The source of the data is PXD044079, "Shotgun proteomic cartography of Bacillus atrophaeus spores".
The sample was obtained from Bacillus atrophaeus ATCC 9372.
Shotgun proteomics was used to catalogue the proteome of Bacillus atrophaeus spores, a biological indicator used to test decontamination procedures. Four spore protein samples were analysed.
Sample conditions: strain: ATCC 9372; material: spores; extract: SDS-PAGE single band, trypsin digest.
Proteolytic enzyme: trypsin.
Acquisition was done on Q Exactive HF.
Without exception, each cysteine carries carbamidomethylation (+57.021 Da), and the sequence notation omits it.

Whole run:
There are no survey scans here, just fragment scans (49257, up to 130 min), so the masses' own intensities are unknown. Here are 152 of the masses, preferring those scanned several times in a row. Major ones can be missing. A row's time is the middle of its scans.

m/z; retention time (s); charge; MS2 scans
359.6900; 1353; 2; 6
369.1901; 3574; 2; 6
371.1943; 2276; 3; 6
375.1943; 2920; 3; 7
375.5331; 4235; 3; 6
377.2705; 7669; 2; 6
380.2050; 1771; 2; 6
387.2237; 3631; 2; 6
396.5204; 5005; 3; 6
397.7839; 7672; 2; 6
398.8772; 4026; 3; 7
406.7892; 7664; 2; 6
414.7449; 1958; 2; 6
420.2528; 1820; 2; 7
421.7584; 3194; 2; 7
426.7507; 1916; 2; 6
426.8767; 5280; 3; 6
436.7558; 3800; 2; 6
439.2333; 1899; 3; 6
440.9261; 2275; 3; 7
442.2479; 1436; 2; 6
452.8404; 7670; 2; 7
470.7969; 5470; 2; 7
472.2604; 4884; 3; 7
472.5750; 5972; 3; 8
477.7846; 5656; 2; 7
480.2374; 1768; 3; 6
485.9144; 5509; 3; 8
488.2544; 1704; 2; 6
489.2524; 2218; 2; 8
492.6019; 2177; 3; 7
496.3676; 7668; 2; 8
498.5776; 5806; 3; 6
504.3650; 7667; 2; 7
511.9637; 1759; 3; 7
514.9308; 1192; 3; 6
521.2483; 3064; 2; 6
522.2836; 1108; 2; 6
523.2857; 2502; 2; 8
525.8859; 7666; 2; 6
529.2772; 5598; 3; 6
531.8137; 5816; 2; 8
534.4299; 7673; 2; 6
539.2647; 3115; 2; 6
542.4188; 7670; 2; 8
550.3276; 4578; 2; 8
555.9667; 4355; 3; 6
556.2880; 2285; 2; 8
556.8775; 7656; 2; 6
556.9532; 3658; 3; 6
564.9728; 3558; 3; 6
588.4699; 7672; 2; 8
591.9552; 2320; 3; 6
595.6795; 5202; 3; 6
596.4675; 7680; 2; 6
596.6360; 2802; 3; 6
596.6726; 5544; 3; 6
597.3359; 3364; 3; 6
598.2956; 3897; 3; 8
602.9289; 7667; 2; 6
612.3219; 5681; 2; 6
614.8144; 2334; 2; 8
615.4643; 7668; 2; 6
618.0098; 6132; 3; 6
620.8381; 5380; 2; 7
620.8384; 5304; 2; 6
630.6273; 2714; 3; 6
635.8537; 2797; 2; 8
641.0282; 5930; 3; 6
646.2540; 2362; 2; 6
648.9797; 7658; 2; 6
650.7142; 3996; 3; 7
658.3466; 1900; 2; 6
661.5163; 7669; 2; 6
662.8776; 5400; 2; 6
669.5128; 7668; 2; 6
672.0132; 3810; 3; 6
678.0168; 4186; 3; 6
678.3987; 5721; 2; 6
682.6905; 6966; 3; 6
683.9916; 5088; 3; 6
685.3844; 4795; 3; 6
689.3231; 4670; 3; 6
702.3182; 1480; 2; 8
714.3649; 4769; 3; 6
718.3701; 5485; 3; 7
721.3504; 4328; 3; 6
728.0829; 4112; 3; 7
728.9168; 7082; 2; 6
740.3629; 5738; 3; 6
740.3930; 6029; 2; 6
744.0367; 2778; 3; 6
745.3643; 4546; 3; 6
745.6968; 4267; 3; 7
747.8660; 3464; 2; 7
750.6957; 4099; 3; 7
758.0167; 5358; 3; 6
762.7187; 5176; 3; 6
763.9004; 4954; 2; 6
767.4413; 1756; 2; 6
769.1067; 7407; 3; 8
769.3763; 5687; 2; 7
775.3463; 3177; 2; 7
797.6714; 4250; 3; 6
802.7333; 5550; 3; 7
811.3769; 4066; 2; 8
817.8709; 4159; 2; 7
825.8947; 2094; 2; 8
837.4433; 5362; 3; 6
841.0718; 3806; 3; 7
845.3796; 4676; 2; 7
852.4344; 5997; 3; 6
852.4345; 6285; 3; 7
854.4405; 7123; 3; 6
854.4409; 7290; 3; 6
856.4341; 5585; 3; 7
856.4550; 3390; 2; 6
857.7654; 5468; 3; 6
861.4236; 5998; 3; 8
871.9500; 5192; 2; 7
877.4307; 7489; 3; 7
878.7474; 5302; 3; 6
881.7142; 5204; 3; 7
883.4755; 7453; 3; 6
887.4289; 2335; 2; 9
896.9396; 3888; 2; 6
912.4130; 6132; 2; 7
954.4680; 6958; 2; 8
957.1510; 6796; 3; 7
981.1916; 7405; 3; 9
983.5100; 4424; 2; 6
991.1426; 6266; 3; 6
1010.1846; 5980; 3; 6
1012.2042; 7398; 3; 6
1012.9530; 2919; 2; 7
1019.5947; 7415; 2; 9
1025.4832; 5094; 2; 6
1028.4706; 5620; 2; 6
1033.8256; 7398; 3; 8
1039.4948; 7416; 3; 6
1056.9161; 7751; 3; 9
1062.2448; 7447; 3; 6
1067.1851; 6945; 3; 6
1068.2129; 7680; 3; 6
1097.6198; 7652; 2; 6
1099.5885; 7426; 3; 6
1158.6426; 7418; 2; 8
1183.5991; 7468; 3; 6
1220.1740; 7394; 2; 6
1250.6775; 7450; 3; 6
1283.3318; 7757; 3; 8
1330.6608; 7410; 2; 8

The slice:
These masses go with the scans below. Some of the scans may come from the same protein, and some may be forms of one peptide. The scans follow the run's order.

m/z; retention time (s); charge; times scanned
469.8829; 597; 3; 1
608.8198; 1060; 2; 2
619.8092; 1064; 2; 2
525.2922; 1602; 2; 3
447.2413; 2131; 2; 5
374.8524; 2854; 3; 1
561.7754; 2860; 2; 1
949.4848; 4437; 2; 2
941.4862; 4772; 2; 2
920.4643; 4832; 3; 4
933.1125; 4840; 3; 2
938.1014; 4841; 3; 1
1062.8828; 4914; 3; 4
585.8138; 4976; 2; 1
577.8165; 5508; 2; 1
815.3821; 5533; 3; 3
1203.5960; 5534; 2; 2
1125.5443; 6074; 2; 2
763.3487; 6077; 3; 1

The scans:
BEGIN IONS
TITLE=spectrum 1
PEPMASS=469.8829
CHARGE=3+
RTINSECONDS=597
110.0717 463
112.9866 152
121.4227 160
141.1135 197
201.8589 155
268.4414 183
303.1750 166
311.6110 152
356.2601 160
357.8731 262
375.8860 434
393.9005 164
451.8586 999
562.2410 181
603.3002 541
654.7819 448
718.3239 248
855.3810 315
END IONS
Candidates, best first:
1. VGQMHHDHYQR, 99%
Protein: Spore coat protein (BATR1942_14355, A0ABM5M180)
Matched peaks: immonium H at 110.0717; y2 at 303.1750; y8^2+ at 562.2410; y4 at 603.3002; y10^2+ at 654.7819; y5 at 718.3239; y6 at 855.3810

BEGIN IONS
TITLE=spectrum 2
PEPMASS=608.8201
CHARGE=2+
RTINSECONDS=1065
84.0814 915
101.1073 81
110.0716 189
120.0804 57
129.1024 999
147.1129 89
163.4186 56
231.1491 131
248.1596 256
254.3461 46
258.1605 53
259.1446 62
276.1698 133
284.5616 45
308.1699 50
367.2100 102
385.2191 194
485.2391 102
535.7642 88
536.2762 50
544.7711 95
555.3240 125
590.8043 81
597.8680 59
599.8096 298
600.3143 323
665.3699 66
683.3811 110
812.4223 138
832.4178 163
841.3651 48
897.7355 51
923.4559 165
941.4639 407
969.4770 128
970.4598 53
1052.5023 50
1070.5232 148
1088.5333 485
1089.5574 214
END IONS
Candidates, best first:
1. KFEEQGIHTK, 99%
Protein: Manganese (Mn) catalase (BATR1942_04810, A0ABM5LVJ7)
Matched peaks: immonium K-17 at 84.0814; a1 at 101.1073; immonium H at 110.0716; immonium F at 120.0804; y1-18 at 129.1024; y1 at 147.1129; y2 at 248.1596; b2-18 at 258.1605; b2-17 at 259.1446; b2 at 276.1698; int GIH at 308.1699; y3-18 at 367.2100; y3 at 385.2191; b8^2+ at 485.2391; b9^2+ at 535.7642; y9^2+ at 544.7711; y5 at 555.3240; precursor-18^2+ at 599.8096; precursor-18^2+ iso1 at 600.3143; y6-18 at 665.3699; y6 at 683.3811; y7 at 812.4223; b7 at 832.4178; y8-18 at 923.4559; y8 at 941.4639; b8 at 969.4770; b9 at 1070.5232; y9 at 1088.5333

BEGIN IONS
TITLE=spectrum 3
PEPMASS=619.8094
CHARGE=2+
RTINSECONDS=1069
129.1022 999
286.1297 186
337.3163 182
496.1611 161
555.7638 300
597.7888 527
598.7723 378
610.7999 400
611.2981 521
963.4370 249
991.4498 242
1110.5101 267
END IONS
Candidates, best first:
1. KFEEQGIHTK, carrying a sodium ion in place of a proton (+21.982 Da) at an undetermined site, 40%
2. something unlisted, 60%
Protein: Manganese (Mn) catalase (BATR1942_04810, A0ABM5LVJ7), if the peptide is right
Matched peaks: y1-18 at 129.1022; y9^2+ at 555.7638; precursor-18^2+ at 610.7999; precursor-17^2+ at 611.2981; y8 at 963.4370; b8 at 991.4498; y9 at 1110.5101

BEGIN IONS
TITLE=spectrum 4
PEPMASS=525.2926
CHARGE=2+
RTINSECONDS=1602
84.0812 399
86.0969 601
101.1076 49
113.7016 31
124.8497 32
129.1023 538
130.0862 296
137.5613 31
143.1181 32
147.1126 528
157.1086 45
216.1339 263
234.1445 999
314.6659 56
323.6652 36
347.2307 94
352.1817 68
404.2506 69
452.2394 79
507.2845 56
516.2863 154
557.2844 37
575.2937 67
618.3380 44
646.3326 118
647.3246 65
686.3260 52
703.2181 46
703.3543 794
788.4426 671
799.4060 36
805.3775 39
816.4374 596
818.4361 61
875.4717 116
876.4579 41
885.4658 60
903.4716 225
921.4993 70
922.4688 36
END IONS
Candidates, best first:
1. RLMSSAGISK, 99%
Protein: Manganese (Mn) catalase (BATR1942_04810, A0ABM5LVJ7)
Matched peaks: immonium K-17 at 84.0812; immonium L/I at 86.0969; immonium K at 101.1076; y1-18 at 129.1023; y1-17 at 130.0862; y1 at 147.1126; y2-18 at 216.1339; y2 at 234.1445; b6-18^2+ at 314.6659; y3 at 347.2307; b7^2+ at 352.1817; y4 at 404.2506; b9^2+ at 452.2394; precursor-18^2+ at 516.2863; b5-18 at 557.2844; b5 at 575.2937; a6 at 618.3380; b6 at 646.3326; b7-17 at 686.3260; b7 at 703.3543; a8 at 788.4426; b8-17 at 799.4060; b8 at 816.4374; y9-18 at 875.4717; b9-18 at 885.4658; b9 at 903.4716

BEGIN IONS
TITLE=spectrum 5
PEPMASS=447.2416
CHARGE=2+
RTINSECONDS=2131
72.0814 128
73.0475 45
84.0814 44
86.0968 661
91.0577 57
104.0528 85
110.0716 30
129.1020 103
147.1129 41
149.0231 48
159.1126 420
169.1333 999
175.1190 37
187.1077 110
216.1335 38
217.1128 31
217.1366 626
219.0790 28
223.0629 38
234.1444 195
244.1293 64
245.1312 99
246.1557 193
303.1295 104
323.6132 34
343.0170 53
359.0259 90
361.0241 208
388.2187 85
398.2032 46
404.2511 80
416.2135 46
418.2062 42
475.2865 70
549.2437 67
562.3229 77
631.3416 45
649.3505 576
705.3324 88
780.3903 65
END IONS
Relative to scan 4, this peptide measures about 156.10 Da lighter. The peaks in common include scan 4's y1, y2 and y4.
Candidates, best first:
1. LMSSAGISK, 99%
Protein: Manganese (Mn) catalase (BATR1942_04810, A0ABM5LVJ7)
Matched peaks: immonium K-17 at 84.0814; immonium L/I at 86.0968; immonium M at 104.0528; y1-18 at 129.1020; y1 at 147.1129; y2-18 at 216.1335; a2 at 217.1366; int MS at 219.0790; y2 at 234.1444; b2 at 245.1312; int SSAG at 303.1295; y4 at 404.2511; y5 at 475.2865; y6 at 562.3229; y7-18 at 631.3416; y7 at 649.3505; y8 at 780.3903

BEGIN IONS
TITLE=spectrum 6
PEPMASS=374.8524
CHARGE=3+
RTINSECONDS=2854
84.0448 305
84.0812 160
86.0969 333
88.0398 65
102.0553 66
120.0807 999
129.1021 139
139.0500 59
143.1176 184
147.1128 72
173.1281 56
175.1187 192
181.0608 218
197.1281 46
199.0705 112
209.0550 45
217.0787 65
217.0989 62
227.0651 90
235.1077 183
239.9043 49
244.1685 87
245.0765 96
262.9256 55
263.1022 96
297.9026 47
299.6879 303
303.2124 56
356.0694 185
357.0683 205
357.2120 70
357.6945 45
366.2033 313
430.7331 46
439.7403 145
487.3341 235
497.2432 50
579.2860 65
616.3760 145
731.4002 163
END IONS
Candidates, best first:
1. EDFDEIAKR, 99%
Protein: Manganese (Mn) catalase (BATR1942_04810, A0ABM5LVJ7)
Matched peaks: immonium E-18 at 84.0448; immonium K-17 at 84.0812; immonium L/I at 86.0969; immonium D at 88.0398; a1 at 102.0553; immonium F at 120.0807; y1 at 175.1187; a2 at 217.0787; b2-18 at 227.0651; int DF-28 at 235.1077; y4^2+ at 244.1685; b2 at 245.0765; int DF at 263.1022; y5-18^2+ at 299.6879; y2 at 303.2124; y6-17^2+ at 357.6945; y6^2+ at 366.2033; y7-18^2+ at 430.7331; y7^2+ at 439.7403; y4 at 487.3341; y5 at 616.3760; y6 at 731.4002

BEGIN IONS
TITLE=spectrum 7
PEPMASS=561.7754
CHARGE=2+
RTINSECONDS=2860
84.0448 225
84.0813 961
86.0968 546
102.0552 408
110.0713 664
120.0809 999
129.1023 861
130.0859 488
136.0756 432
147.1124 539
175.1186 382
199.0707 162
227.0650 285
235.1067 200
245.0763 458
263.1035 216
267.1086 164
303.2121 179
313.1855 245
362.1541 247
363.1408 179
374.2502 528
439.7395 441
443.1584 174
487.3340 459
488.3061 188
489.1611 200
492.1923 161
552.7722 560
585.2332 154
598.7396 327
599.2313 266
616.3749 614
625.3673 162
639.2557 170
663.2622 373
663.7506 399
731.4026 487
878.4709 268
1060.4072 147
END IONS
The same neutral mass as scan 6, at another charge and at about the same time. Recurring here: scan 6's b2, y1, y2, y4, y5, y6 and y7^2+.
Candidates, best first:
1. EDFDEIAKR, 99%
Protein: Manganese (Mn) catalase (BATR1942_04810, A0ABM5LVJ7)
Matched peaks: immonium E-18 at 84.0448; immonium K-17 at 84.0813; immonium L/I at 86.0968; a1 at 102.0552; immonium F at 120.0809; y1 at 175.1186; b2-18 at 227.0650; int DF-28 at 235.1067; b2 at 245.0763; int DF at 263.1035; y2 at 303.2121; y3 at 374.2502; y7^2+ at 439.7395; y4 at 487.3340; b4-18 at 489.1611; precursor-18^2+ at 552.7722; y5 at 616.3749; y6 at 731.4026; y7 at 878.4709

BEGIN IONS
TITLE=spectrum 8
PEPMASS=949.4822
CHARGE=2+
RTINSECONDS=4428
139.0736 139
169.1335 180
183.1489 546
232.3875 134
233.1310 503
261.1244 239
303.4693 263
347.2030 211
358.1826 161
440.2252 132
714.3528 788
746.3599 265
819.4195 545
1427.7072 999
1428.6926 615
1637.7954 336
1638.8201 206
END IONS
Candidates, best first:
1. M[Oxidation]LPIPNLDNKHFDTAR, 90%
Protein: Manganese (Mn) catalase (BATR1942_04810, A0ABM5LVJ7)
Matched peaks: a2 at 233.1310; b2 at 261.1244; y3 at 347.2030; b3 at 358.1826; y12^2+ at 714.3528; y6 at 746.3599; y14^2+ at 819.4195; y12 at 1427.7072

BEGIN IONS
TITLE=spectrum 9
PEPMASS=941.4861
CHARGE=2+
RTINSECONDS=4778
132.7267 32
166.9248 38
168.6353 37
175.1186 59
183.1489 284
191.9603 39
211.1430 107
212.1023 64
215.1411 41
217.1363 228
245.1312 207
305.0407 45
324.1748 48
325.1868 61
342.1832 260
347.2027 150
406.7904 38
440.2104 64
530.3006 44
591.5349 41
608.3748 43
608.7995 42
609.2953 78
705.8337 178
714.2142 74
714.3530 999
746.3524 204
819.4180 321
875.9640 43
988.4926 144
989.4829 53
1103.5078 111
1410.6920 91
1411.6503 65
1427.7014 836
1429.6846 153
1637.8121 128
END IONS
Relative to scan 8, the neutral mass is about 15.99 Da lighter. Shared peaks include scan 8's y3, y6, y12, y12^2+ and y14^2+. Shifted by that mass: that scan's b2 to 245.1312, b3 to 342.1832.
Candidates, best first:
1. MLPIPNLDNKHFDTAR, 99%
Protein: Manganese (Mn) catalase (BATR1942_04810, A0ABM5LVJ7)
Matched peaks: y1 at 175.1186; int LP-28 at 183.1489; int LP at 211.1430; int PN at 212.1023; a2 at 217.1363; b2 at 245.1312; b3-18 at 324.1748; int IPN at 325.1868; b3 at 342.1832; y3 at 347.2027; int PNLD at 440.2104; y10^2+ at 608.7995; y5 at 609.2953; y12-17^2+ at 705.8337; y12^2+ at 714.3530; y6 at 746.3524; y14^2+ at 819.4180; y15^2+ at 875.9640; y8 at 988.4926; y9 at 1103.5078; y12 at 1427.7014; y14 at 1637.8121

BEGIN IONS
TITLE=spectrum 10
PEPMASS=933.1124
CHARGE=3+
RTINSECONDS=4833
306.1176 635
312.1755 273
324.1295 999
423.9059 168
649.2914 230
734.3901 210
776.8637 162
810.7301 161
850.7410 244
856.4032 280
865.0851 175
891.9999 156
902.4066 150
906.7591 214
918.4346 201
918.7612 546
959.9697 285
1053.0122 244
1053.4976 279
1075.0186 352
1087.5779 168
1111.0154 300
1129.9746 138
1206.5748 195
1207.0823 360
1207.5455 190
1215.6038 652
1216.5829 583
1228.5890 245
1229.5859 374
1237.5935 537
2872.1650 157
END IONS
Candidates, best first:
1. GEHPIDGEPLQVIEGTPQGAPVPEHR, carrying a calcium ion in place of two protons (+37.947 Da) at an undetermined site, 40%
2. something unlisted, 60%
Protein: Manganese (Mn) catalase (BATR1942_04810, A0ABM5LVJ7), if the peptide is right
Matched peaks: b3-18 at 306.1176; y2 at 312.1755; b3 at 324.1295; b6 at 649.2914; y6 at 734.3901; b14^2+ at 776.8637; y20^2+ at 1075.0186; y10 at 1087.5779; y12-17 at 1228.5890; y23^2+ at 1237.5935

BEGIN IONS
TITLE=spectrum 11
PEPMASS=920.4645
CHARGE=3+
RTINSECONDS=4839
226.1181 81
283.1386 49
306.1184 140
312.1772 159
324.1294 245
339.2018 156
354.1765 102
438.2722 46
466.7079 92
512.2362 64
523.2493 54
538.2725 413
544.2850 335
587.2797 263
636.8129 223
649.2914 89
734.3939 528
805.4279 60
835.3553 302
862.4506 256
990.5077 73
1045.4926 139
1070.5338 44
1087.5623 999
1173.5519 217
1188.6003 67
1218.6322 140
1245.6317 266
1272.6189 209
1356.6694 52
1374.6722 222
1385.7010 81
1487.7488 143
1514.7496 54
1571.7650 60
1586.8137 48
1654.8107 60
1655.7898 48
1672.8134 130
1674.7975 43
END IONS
Candidates, best first:
1. GEHPIDGEPLQVIEGTPQGAPVPEHR, 99%
Protein: Manganese (Mn) catalase (BATR1942_04810, A0ABM5LVJ7)
Matched peaks: int PQ at 226.1181; int PQG at 283.1386; b3-18 at 306.1184; y2 at 312.1772; b3 at 324.1294; int PLQ at 339.2018; int PQGA at 354.1765; int PLQV at 438.2722; b9^2+ at 466.7079; int PIDGE at 512.2362; b10^2+ at 523.2493; y4 at 538.2725; y10^2+ at 544.2850; b11^2+ at 587.2797; b12^2+ at 636.8129; b6 at 649.2914; y6 at 734.3939; y7 at 805.4279; b8 at 835.3553; y8 at 862.4506; y9 at 990.5077; b10 at 1045.4926; y10-17 at 1070.5338; y10 at 1087.5623; b11 at 1173.5519; y11 at 1188.6003; y23^2+ at 1218.6322; y12 at 1245.6317; b12 at 1272.6189; y13-18 at 1356.6694; y13 at 1374.6722; b13 at 1385.7010; y14 at 1487.7488; b14 at 1514.7496; b15 at 1571.7650; y15 at 1586.8137; b16-18 at 1654.8107; b16-17 at 1655.7898; b16 at 1672.8134

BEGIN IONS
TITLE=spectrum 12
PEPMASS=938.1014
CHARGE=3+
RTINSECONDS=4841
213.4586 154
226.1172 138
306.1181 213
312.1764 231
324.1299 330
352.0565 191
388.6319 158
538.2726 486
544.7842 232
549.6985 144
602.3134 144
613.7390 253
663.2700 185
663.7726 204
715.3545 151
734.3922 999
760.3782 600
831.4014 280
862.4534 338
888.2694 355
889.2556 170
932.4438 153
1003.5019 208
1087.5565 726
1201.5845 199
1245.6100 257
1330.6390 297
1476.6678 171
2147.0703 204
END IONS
Candidates, best first:
1. GEHPIDGEPLQVIEGTPQGAPVPEHR + an iron(III) ion in place of three protons (+52.911 Da) (site open), 40%
2. something unlisted, 60%
Protein: Manganese (Mn) catalase (BATR1942_04810, A0ABM5LVJ7), if the peptide is right
Matched peaks: int PQ at 226.1172; b3-18 at 306.1181; y2 at 312.1764; b3 at 324.1299; y4 at 538.2726; b10^2+ at 549.6985; b11^2+ at 613.7390; b12^2+ at 663.2700; b12^2+ iso1 at 663.7726; y6 at 734.3922; y8 at 862.4534; b8 at 888.2694; y10 at 1087.5565

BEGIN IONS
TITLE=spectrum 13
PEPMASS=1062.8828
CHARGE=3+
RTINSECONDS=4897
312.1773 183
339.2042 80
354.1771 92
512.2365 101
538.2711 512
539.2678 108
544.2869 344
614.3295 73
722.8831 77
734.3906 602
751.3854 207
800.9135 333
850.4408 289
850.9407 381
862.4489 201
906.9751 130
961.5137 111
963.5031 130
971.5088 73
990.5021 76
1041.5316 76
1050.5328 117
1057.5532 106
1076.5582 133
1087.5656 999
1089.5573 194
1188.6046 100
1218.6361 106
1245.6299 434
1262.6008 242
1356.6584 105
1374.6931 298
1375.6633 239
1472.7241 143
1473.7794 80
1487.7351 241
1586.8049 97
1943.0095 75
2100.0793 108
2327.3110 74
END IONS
Relative to scan 11, the neutral mass is about 427.25 Da heavier. Shared peaks include that scan's y10, y10^2+, y11, y12, y13, y14, y15 and y23^2+. Shifted by that mass, divided by the ion's charge: scan 11's b3 to 751.3854 (b6 here), b6 to 1076.5582 (b9 here), b8 to 1262.6008 (b11 here), b10 to 1472.7241 (b13 here), b11^2+ to 800.9135 (b14^2+ here).
Candidates, best first:
1. IWKGEHPIDGEPLQVIEGTPQGAPVPEHR, 99%
Protein: Manganese (Mn) catalase (BATR1942_04810, A0ABM5LVJ7)
Matched peaks: y2 at 312.1773; int PLQ at 339.2042; int PQGA at 354.1771; int PIDGE at 512.2365; y4 at 538.2711; y10^2+ at 544.2869; b5 at 614.3295; y6 at 734.3906; b6 at 751.3854; b14^2+ at 800.9135; b15^2+ at 850.4408; b15^2+ iso1 at 850.9407; y8 at 862.4489; b16^2+ at 906.9751; b8 at 961.5137; b17^2+ at 971.5088; y9 at 990.5021; b19-18^2+ at 1041.5316; b19^2+ at 1050.5328; b9 at 1076.5582; y10 at 1087.5656; y11 at 1188.6046; y23^2+ at 1218.6361; y12 at 1245.6299; b11 at 1262.6008; y13-18 at 1356.6584; y13 at 1374.6931; b13 at 1472.7241; y14 at 1487.7351; y15 at 1586.8049; b19 at 2100.0793

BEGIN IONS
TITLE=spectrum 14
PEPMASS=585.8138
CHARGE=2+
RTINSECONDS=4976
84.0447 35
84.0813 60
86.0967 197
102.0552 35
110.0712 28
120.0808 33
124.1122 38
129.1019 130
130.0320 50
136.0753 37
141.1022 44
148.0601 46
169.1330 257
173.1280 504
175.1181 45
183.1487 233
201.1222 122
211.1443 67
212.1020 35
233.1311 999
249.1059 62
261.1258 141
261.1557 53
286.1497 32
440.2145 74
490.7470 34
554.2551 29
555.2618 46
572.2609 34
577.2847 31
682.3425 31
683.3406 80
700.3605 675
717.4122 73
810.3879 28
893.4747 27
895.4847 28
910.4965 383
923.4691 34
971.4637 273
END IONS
Candidates, best first:
1. M[Oxidation]LPIPNLDNK, 90%
Protein: Manganese (Mn) catalase (BATR1942_04810, A0ABM5LVJ7)
Matched peaks: immonium K-17 at 84.0813; immonium L/I at 86.0967; y1-18 at 129.1019; int LP-28 at 183.1487; int LP at 211.1443; int PN at 212.1020; a2 at 233.1311; b2 at 261.1258; y2 at 261.1557; int PNLD at 440.2145; int PNLDN at 554.2551; y6-18 at 682.3425; y6-17 at 683.3406; y6 at 700.3605; y8-17 at 893.4747; y8 at 910.4965

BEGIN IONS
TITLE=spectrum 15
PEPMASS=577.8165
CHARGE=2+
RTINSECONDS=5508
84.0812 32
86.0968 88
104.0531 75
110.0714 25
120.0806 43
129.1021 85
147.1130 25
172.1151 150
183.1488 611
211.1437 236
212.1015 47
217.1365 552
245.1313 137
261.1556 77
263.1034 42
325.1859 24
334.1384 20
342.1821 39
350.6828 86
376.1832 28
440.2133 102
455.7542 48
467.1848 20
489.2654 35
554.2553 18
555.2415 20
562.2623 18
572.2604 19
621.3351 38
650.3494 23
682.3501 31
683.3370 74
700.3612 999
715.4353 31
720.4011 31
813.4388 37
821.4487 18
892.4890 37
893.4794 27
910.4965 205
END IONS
Compared with scan 14, this peptide measures about 15.99 Da lighter. Shared peaks include that scan's y2, y6 and y8. Moved by the same mass: that scan's b2 to 245.1313.
Candidates, best first:
1. MLPIPNLDNK, 99%
Protein: Manganese (Mn) catalase (BATR1942_04810, A0ABM5LVJ7)
Matched peaks: immonium K-17 at 84.0812; immonium L/I at 86.0968; immonium M at 104.0531; y1-18 at 129.1021; y1 at 147.1130; int LP-28 at 183.1488; int LP at 211.1437; int PN at 212.1015; a2 at 217.1365; b2 at 245.1313; y2 at 261.1556; int IPN at 325.1859; b3 at 342.1821; y6^2+ at 350.6828; y3 at 376.1832; int PNLD at 440.2133; y8^2+ at 455.7542; y4 at 489.2654; int PNLDN at 554.2553; int PIPNLD at 650.3494; y6-18 at 682.3501; y6-17 at 683.3370; y6 at 700.3612; y7 at 813.4388; y8-18 at 892.4890; y8-17 at 893.4794; y8 at 910.4965
Probable second peptide in the scan: FDATVEVAFR [z=2] - b2 at 263.1034; b3 at 334.1384; y5 at 621.3351; y6 at 720.4011; y7 at 821.4487

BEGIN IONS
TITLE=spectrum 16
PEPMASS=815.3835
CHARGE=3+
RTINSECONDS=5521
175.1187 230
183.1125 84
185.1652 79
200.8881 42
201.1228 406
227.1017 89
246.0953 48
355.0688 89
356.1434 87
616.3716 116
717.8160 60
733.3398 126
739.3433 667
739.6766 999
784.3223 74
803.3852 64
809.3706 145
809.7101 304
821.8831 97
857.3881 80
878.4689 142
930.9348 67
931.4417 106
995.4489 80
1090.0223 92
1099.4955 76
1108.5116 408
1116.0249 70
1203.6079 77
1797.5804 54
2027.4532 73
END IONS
Candidates, best first:
1. EVPEEFAPGISKEDFDEIAKR plus a potassium ion in place of a proton (+37.956 Da), site not determined, 40%
2. something unlisted, 60%
Protein: Manganese (Mn) catalase (BATR1942_04810, A0ABM5LVJ7), if the peptide is right
Matched peaks: y1 at 175.1187; a2 at 201.1228; int PE at 227.1017; int PEE at 356.1434; y5 at 616.3716; b13-17^2+ at 717.8160; y19^3+ at 739.3433; y19^3+ iso1 at 739.6766; precursor-18^3+ at 809.3706; precursor-17^3+ at 809.7101; y14^2+ at 821.8831; b15^2+ at 857.3881; y7 at 878.4689; y16^2+ at 930.9348; y16^2+ iso1 at 931.4417; y17^2+ at 995.4489; y19-18^2+ at 1099.4955; y19^2+ at 1108.5116

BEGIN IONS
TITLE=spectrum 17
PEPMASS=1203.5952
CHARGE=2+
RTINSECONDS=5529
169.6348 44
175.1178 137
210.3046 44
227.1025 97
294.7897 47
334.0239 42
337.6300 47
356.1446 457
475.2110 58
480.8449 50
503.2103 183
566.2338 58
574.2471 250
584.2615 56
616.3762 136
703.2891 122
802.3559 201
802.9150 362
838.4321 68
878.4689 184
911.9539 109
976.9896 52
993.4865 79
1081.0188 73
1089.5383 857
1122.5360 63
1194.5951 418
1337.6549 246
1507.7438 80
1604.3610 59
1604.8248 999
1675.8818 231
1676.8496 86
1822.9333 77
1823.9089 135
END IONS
Compared with scan 7, the neutral mass is about 1283.64 Da heavier. Recurring here: scan 7's y1, y5 and y7.
Candidates, best first:
1. EVPEEFAPGISKEDFDEIAKR, 99%
Protein: Manganese (Mn) catalase (BATR1942_04810, A0ABM5LVJ7)
Matched peaks: y1 at 175.1178; int PE at 227.1025; int PEE at 356.1446; int PEEF at 503.2103; int PEEFA at 574.2471; b5 at 584.2615; y5 at 616.3762; b7 at 802.3559; y14^2+ at 802.9150; y15^2+ at 838.4321; y7 at 878.4689; y16^2+ at 911.9539; y8 at 993.4865; y19-17^2+ at 1081.0188; y19^2+ at 1089.5383; y9 at 1122.5360; precursor-18^2+ at 1194.5951; y11 at 1337.6549; y14 at 1604.8248; y15 at 1675.8818; y16 at 1822.9333

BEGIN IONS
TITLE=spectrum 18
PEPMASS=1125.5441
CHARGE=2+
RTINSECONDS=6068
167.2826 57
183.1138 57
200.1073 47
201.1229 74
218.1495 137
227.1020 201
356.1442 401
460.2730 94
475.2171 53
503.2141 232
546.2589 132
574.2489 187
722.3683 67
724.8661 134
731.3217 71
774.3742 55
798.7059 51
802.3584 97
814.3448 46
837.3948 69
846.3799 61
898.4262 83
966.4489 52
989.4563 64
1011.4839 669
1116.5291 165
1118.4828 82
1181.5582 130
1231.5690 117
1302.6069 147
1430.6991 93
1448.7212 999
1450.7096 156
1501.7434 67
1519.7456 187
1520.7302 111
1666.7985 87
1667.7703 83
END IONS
Compared with scan 17, the neutral mass is about 156.10 Da lighter. Recurring here: that scan's b7. Shifted by that mass: scan 17's y5 to 460.2730 (y4 here), y7 to 722.3683 (y6 here), y8 to 837.3948 (y7 here), y9 to 966.4489 (y8 here), y11 to 1181.5582 (y10 here).
Candidates, best first:
1. EVPEEFAPGISKEDFDEIAK, 99%
Protein: Manganese (Mn) catalase (BATR1942_04810, A0ABM5LVJ7)
Matched peaks: a2 at 201.1229; y2 at 218.1495; int PE at 227.1020; int PEE at 356.1442; y4 at 460.2730; int PEEF at 503.2141; int PEEFA at 574.2489; y6 at 722.3683; y13^2+ at 724.8661; b6 at 731.3217; b7 at 802.3584; y7 at 837.3948; y16^2+ at 898.4262; y8 at 966.4489; y18^2+ at 1011.4839; precursor-18^2+ at 1116.5291; y10 at 1181.5582; y13-18 at 1430.6991; y13 at 1448.7212; y14-18 at 1501.7434; y14 at 1519.7456

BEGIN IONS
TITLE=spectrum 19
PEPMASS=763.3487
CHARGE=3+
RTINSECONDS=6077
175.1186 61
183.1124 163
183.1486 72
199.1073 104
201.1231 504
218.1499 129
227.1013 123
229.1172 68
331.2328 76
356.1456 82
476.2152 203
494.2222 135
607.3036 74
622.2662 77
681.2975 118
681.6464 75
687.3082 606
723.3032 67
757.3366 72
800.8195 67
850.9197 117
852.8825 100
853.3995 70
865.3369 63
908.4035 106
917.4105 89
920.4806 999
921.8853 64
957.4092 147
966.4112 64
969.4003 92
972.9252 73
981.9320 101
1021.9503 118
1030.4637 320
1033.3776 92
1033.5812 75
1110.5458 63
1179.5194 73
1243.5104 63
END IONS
Candidates, best first:
1. EVPEEFAPGISKEDFDEIAK, carrying a calcium ion in place of two protons (+37.947 Da) at an undetermined site, 40%
2. something unlisted, 60%
Protein: Manganese (Mn) catalase (BATR1942_04810, A0ABM5LVJ7), if the peptide is right
Matched peaks: a2 at 201.1231; y2 at 218.1499; b2 at 229.1172; y3 at 331.2328; int PEE at 356.1456; y18^3+ at 687.3082; precursor-18^3+ at 757.3366; y15^2+ at 852.8825; y16-18^2+ at 908.4035; y16^2+ at 917.4105; y17-18^2+ at 972.9252; y17^2+ at 981.9320; y18-17^2+ at 1021.9503; y18^2+ at 1030.4637

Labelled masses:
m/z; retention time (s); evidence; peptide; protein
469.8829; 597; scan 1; VGQMHHDHYQR; Spore coat protein (A0ABM5M180)
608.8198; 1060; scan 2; KFEEQGIHTK; Manganese (Mn) catalase (A0ABM5LVJ7)
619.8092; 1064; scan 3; KFEEQGIHTK and a sodium ion in place of a proton (+21.982 Da), position not fixed by the fragments (only a guess); Manganese (Mn) catalase (A0ABM5LVJ7), if the peptide is right
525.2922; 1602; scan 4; RLMSSAGISK; Manganese (Mn) catalase (A0ABM5LVJ7)
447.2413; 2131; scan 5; LMSSAGISK; Manganese (Mn) catalase (A0ABM5LVJ7)
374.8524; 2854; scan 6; EDFDEIAKR; Manganese (Mn) catalase (A0ABM5LVJ7)
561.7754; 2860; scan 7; EDFDEIAKR; Manganese (Mn) catalase (A0ABM5LVJ7)
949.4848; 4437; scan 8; M[Oxidation]LPIPNLDNKHFDTAR; Manganese (Mn) catalase (A0ABM5LVJ7)
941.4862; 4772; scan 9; MLPIPNLDNKHFDTAR; Manganese (Mn) catalase (A0ABM5LVJ7)
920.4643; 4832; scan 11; GEHPIDGEPLQVIEGTPQGAPVPEHR; Manganese (Mn) catalase (A0ABM5LVJ7)
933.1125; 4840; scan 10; GEHPIDGEPLQVIEGTPQGAPVPEHR with a calcium ion in place of two protons (+37.947 Da) (unlocalised) (only a guess); Manganese (Mn) catalase (A0ABM5LVJ7), if the peptide is right
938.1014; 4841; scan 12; GEHPIDGEPLQVIEGTPQGAPVPEHR with an iron(III) ion in place of three protons (+52.911 Da); the site is not settled (only a guess); Manganese (Mn) catalase (A0ABM5LVJ7), if the peptide is right
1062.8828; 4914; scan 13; IWKGEHPIDGEPLQVIEGTPQGAPVPEHR; Manganese (Mn) catalase (A0ABM5LVJ7)
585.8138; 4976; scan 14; M[Oxidation]LPIPNLDNK; Manganese (Mn) catalase (A0ABM5LVJ7)
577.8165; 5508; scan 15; MLPIPNLDNK; Manganese (Mn) catalase (A0ABM5LVJ7)
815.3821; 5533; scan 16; EVPEEFAPGISKEDFDEIAKR, carrying a potassium ion in place of a proton (+37.956 Da) at an undetermined site (only a guess); Manganese (Mn) catalase (A0ABM5LVJ7), if the peptide is right
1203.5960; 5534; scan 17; EVPEEFAPGISKEDFDEIAKR; Manganese (Mn) catalase (A0ABM5LVJ7)
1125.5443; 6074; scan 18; EVPEEFAPGISKEDFDEIAK; Manganese (Mn) catalase (A0ABM5LVJ7)
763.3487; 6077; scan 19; EVPEEFAPGISKEDFDEIAK and a calcium ion in place of two protons (+37.947 Da), position not fixed by the fragments (only a guess); Manganese (Mn) catalase (A0ABM5LVJ7), if the peptide is right

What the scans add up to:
- Scans 2, 4, 5, 6, 7, 8, 9, 11, 13, 14, 15, 17 and 18: 10 peptides of Manganese (Mn) catalase (BATR1942_04810, A0ABM5LVJ7). These scans cover residues 202-227 and 242-300 of its 302 residues. Scans 3, 10, 12, 16 and 19 may belong here too.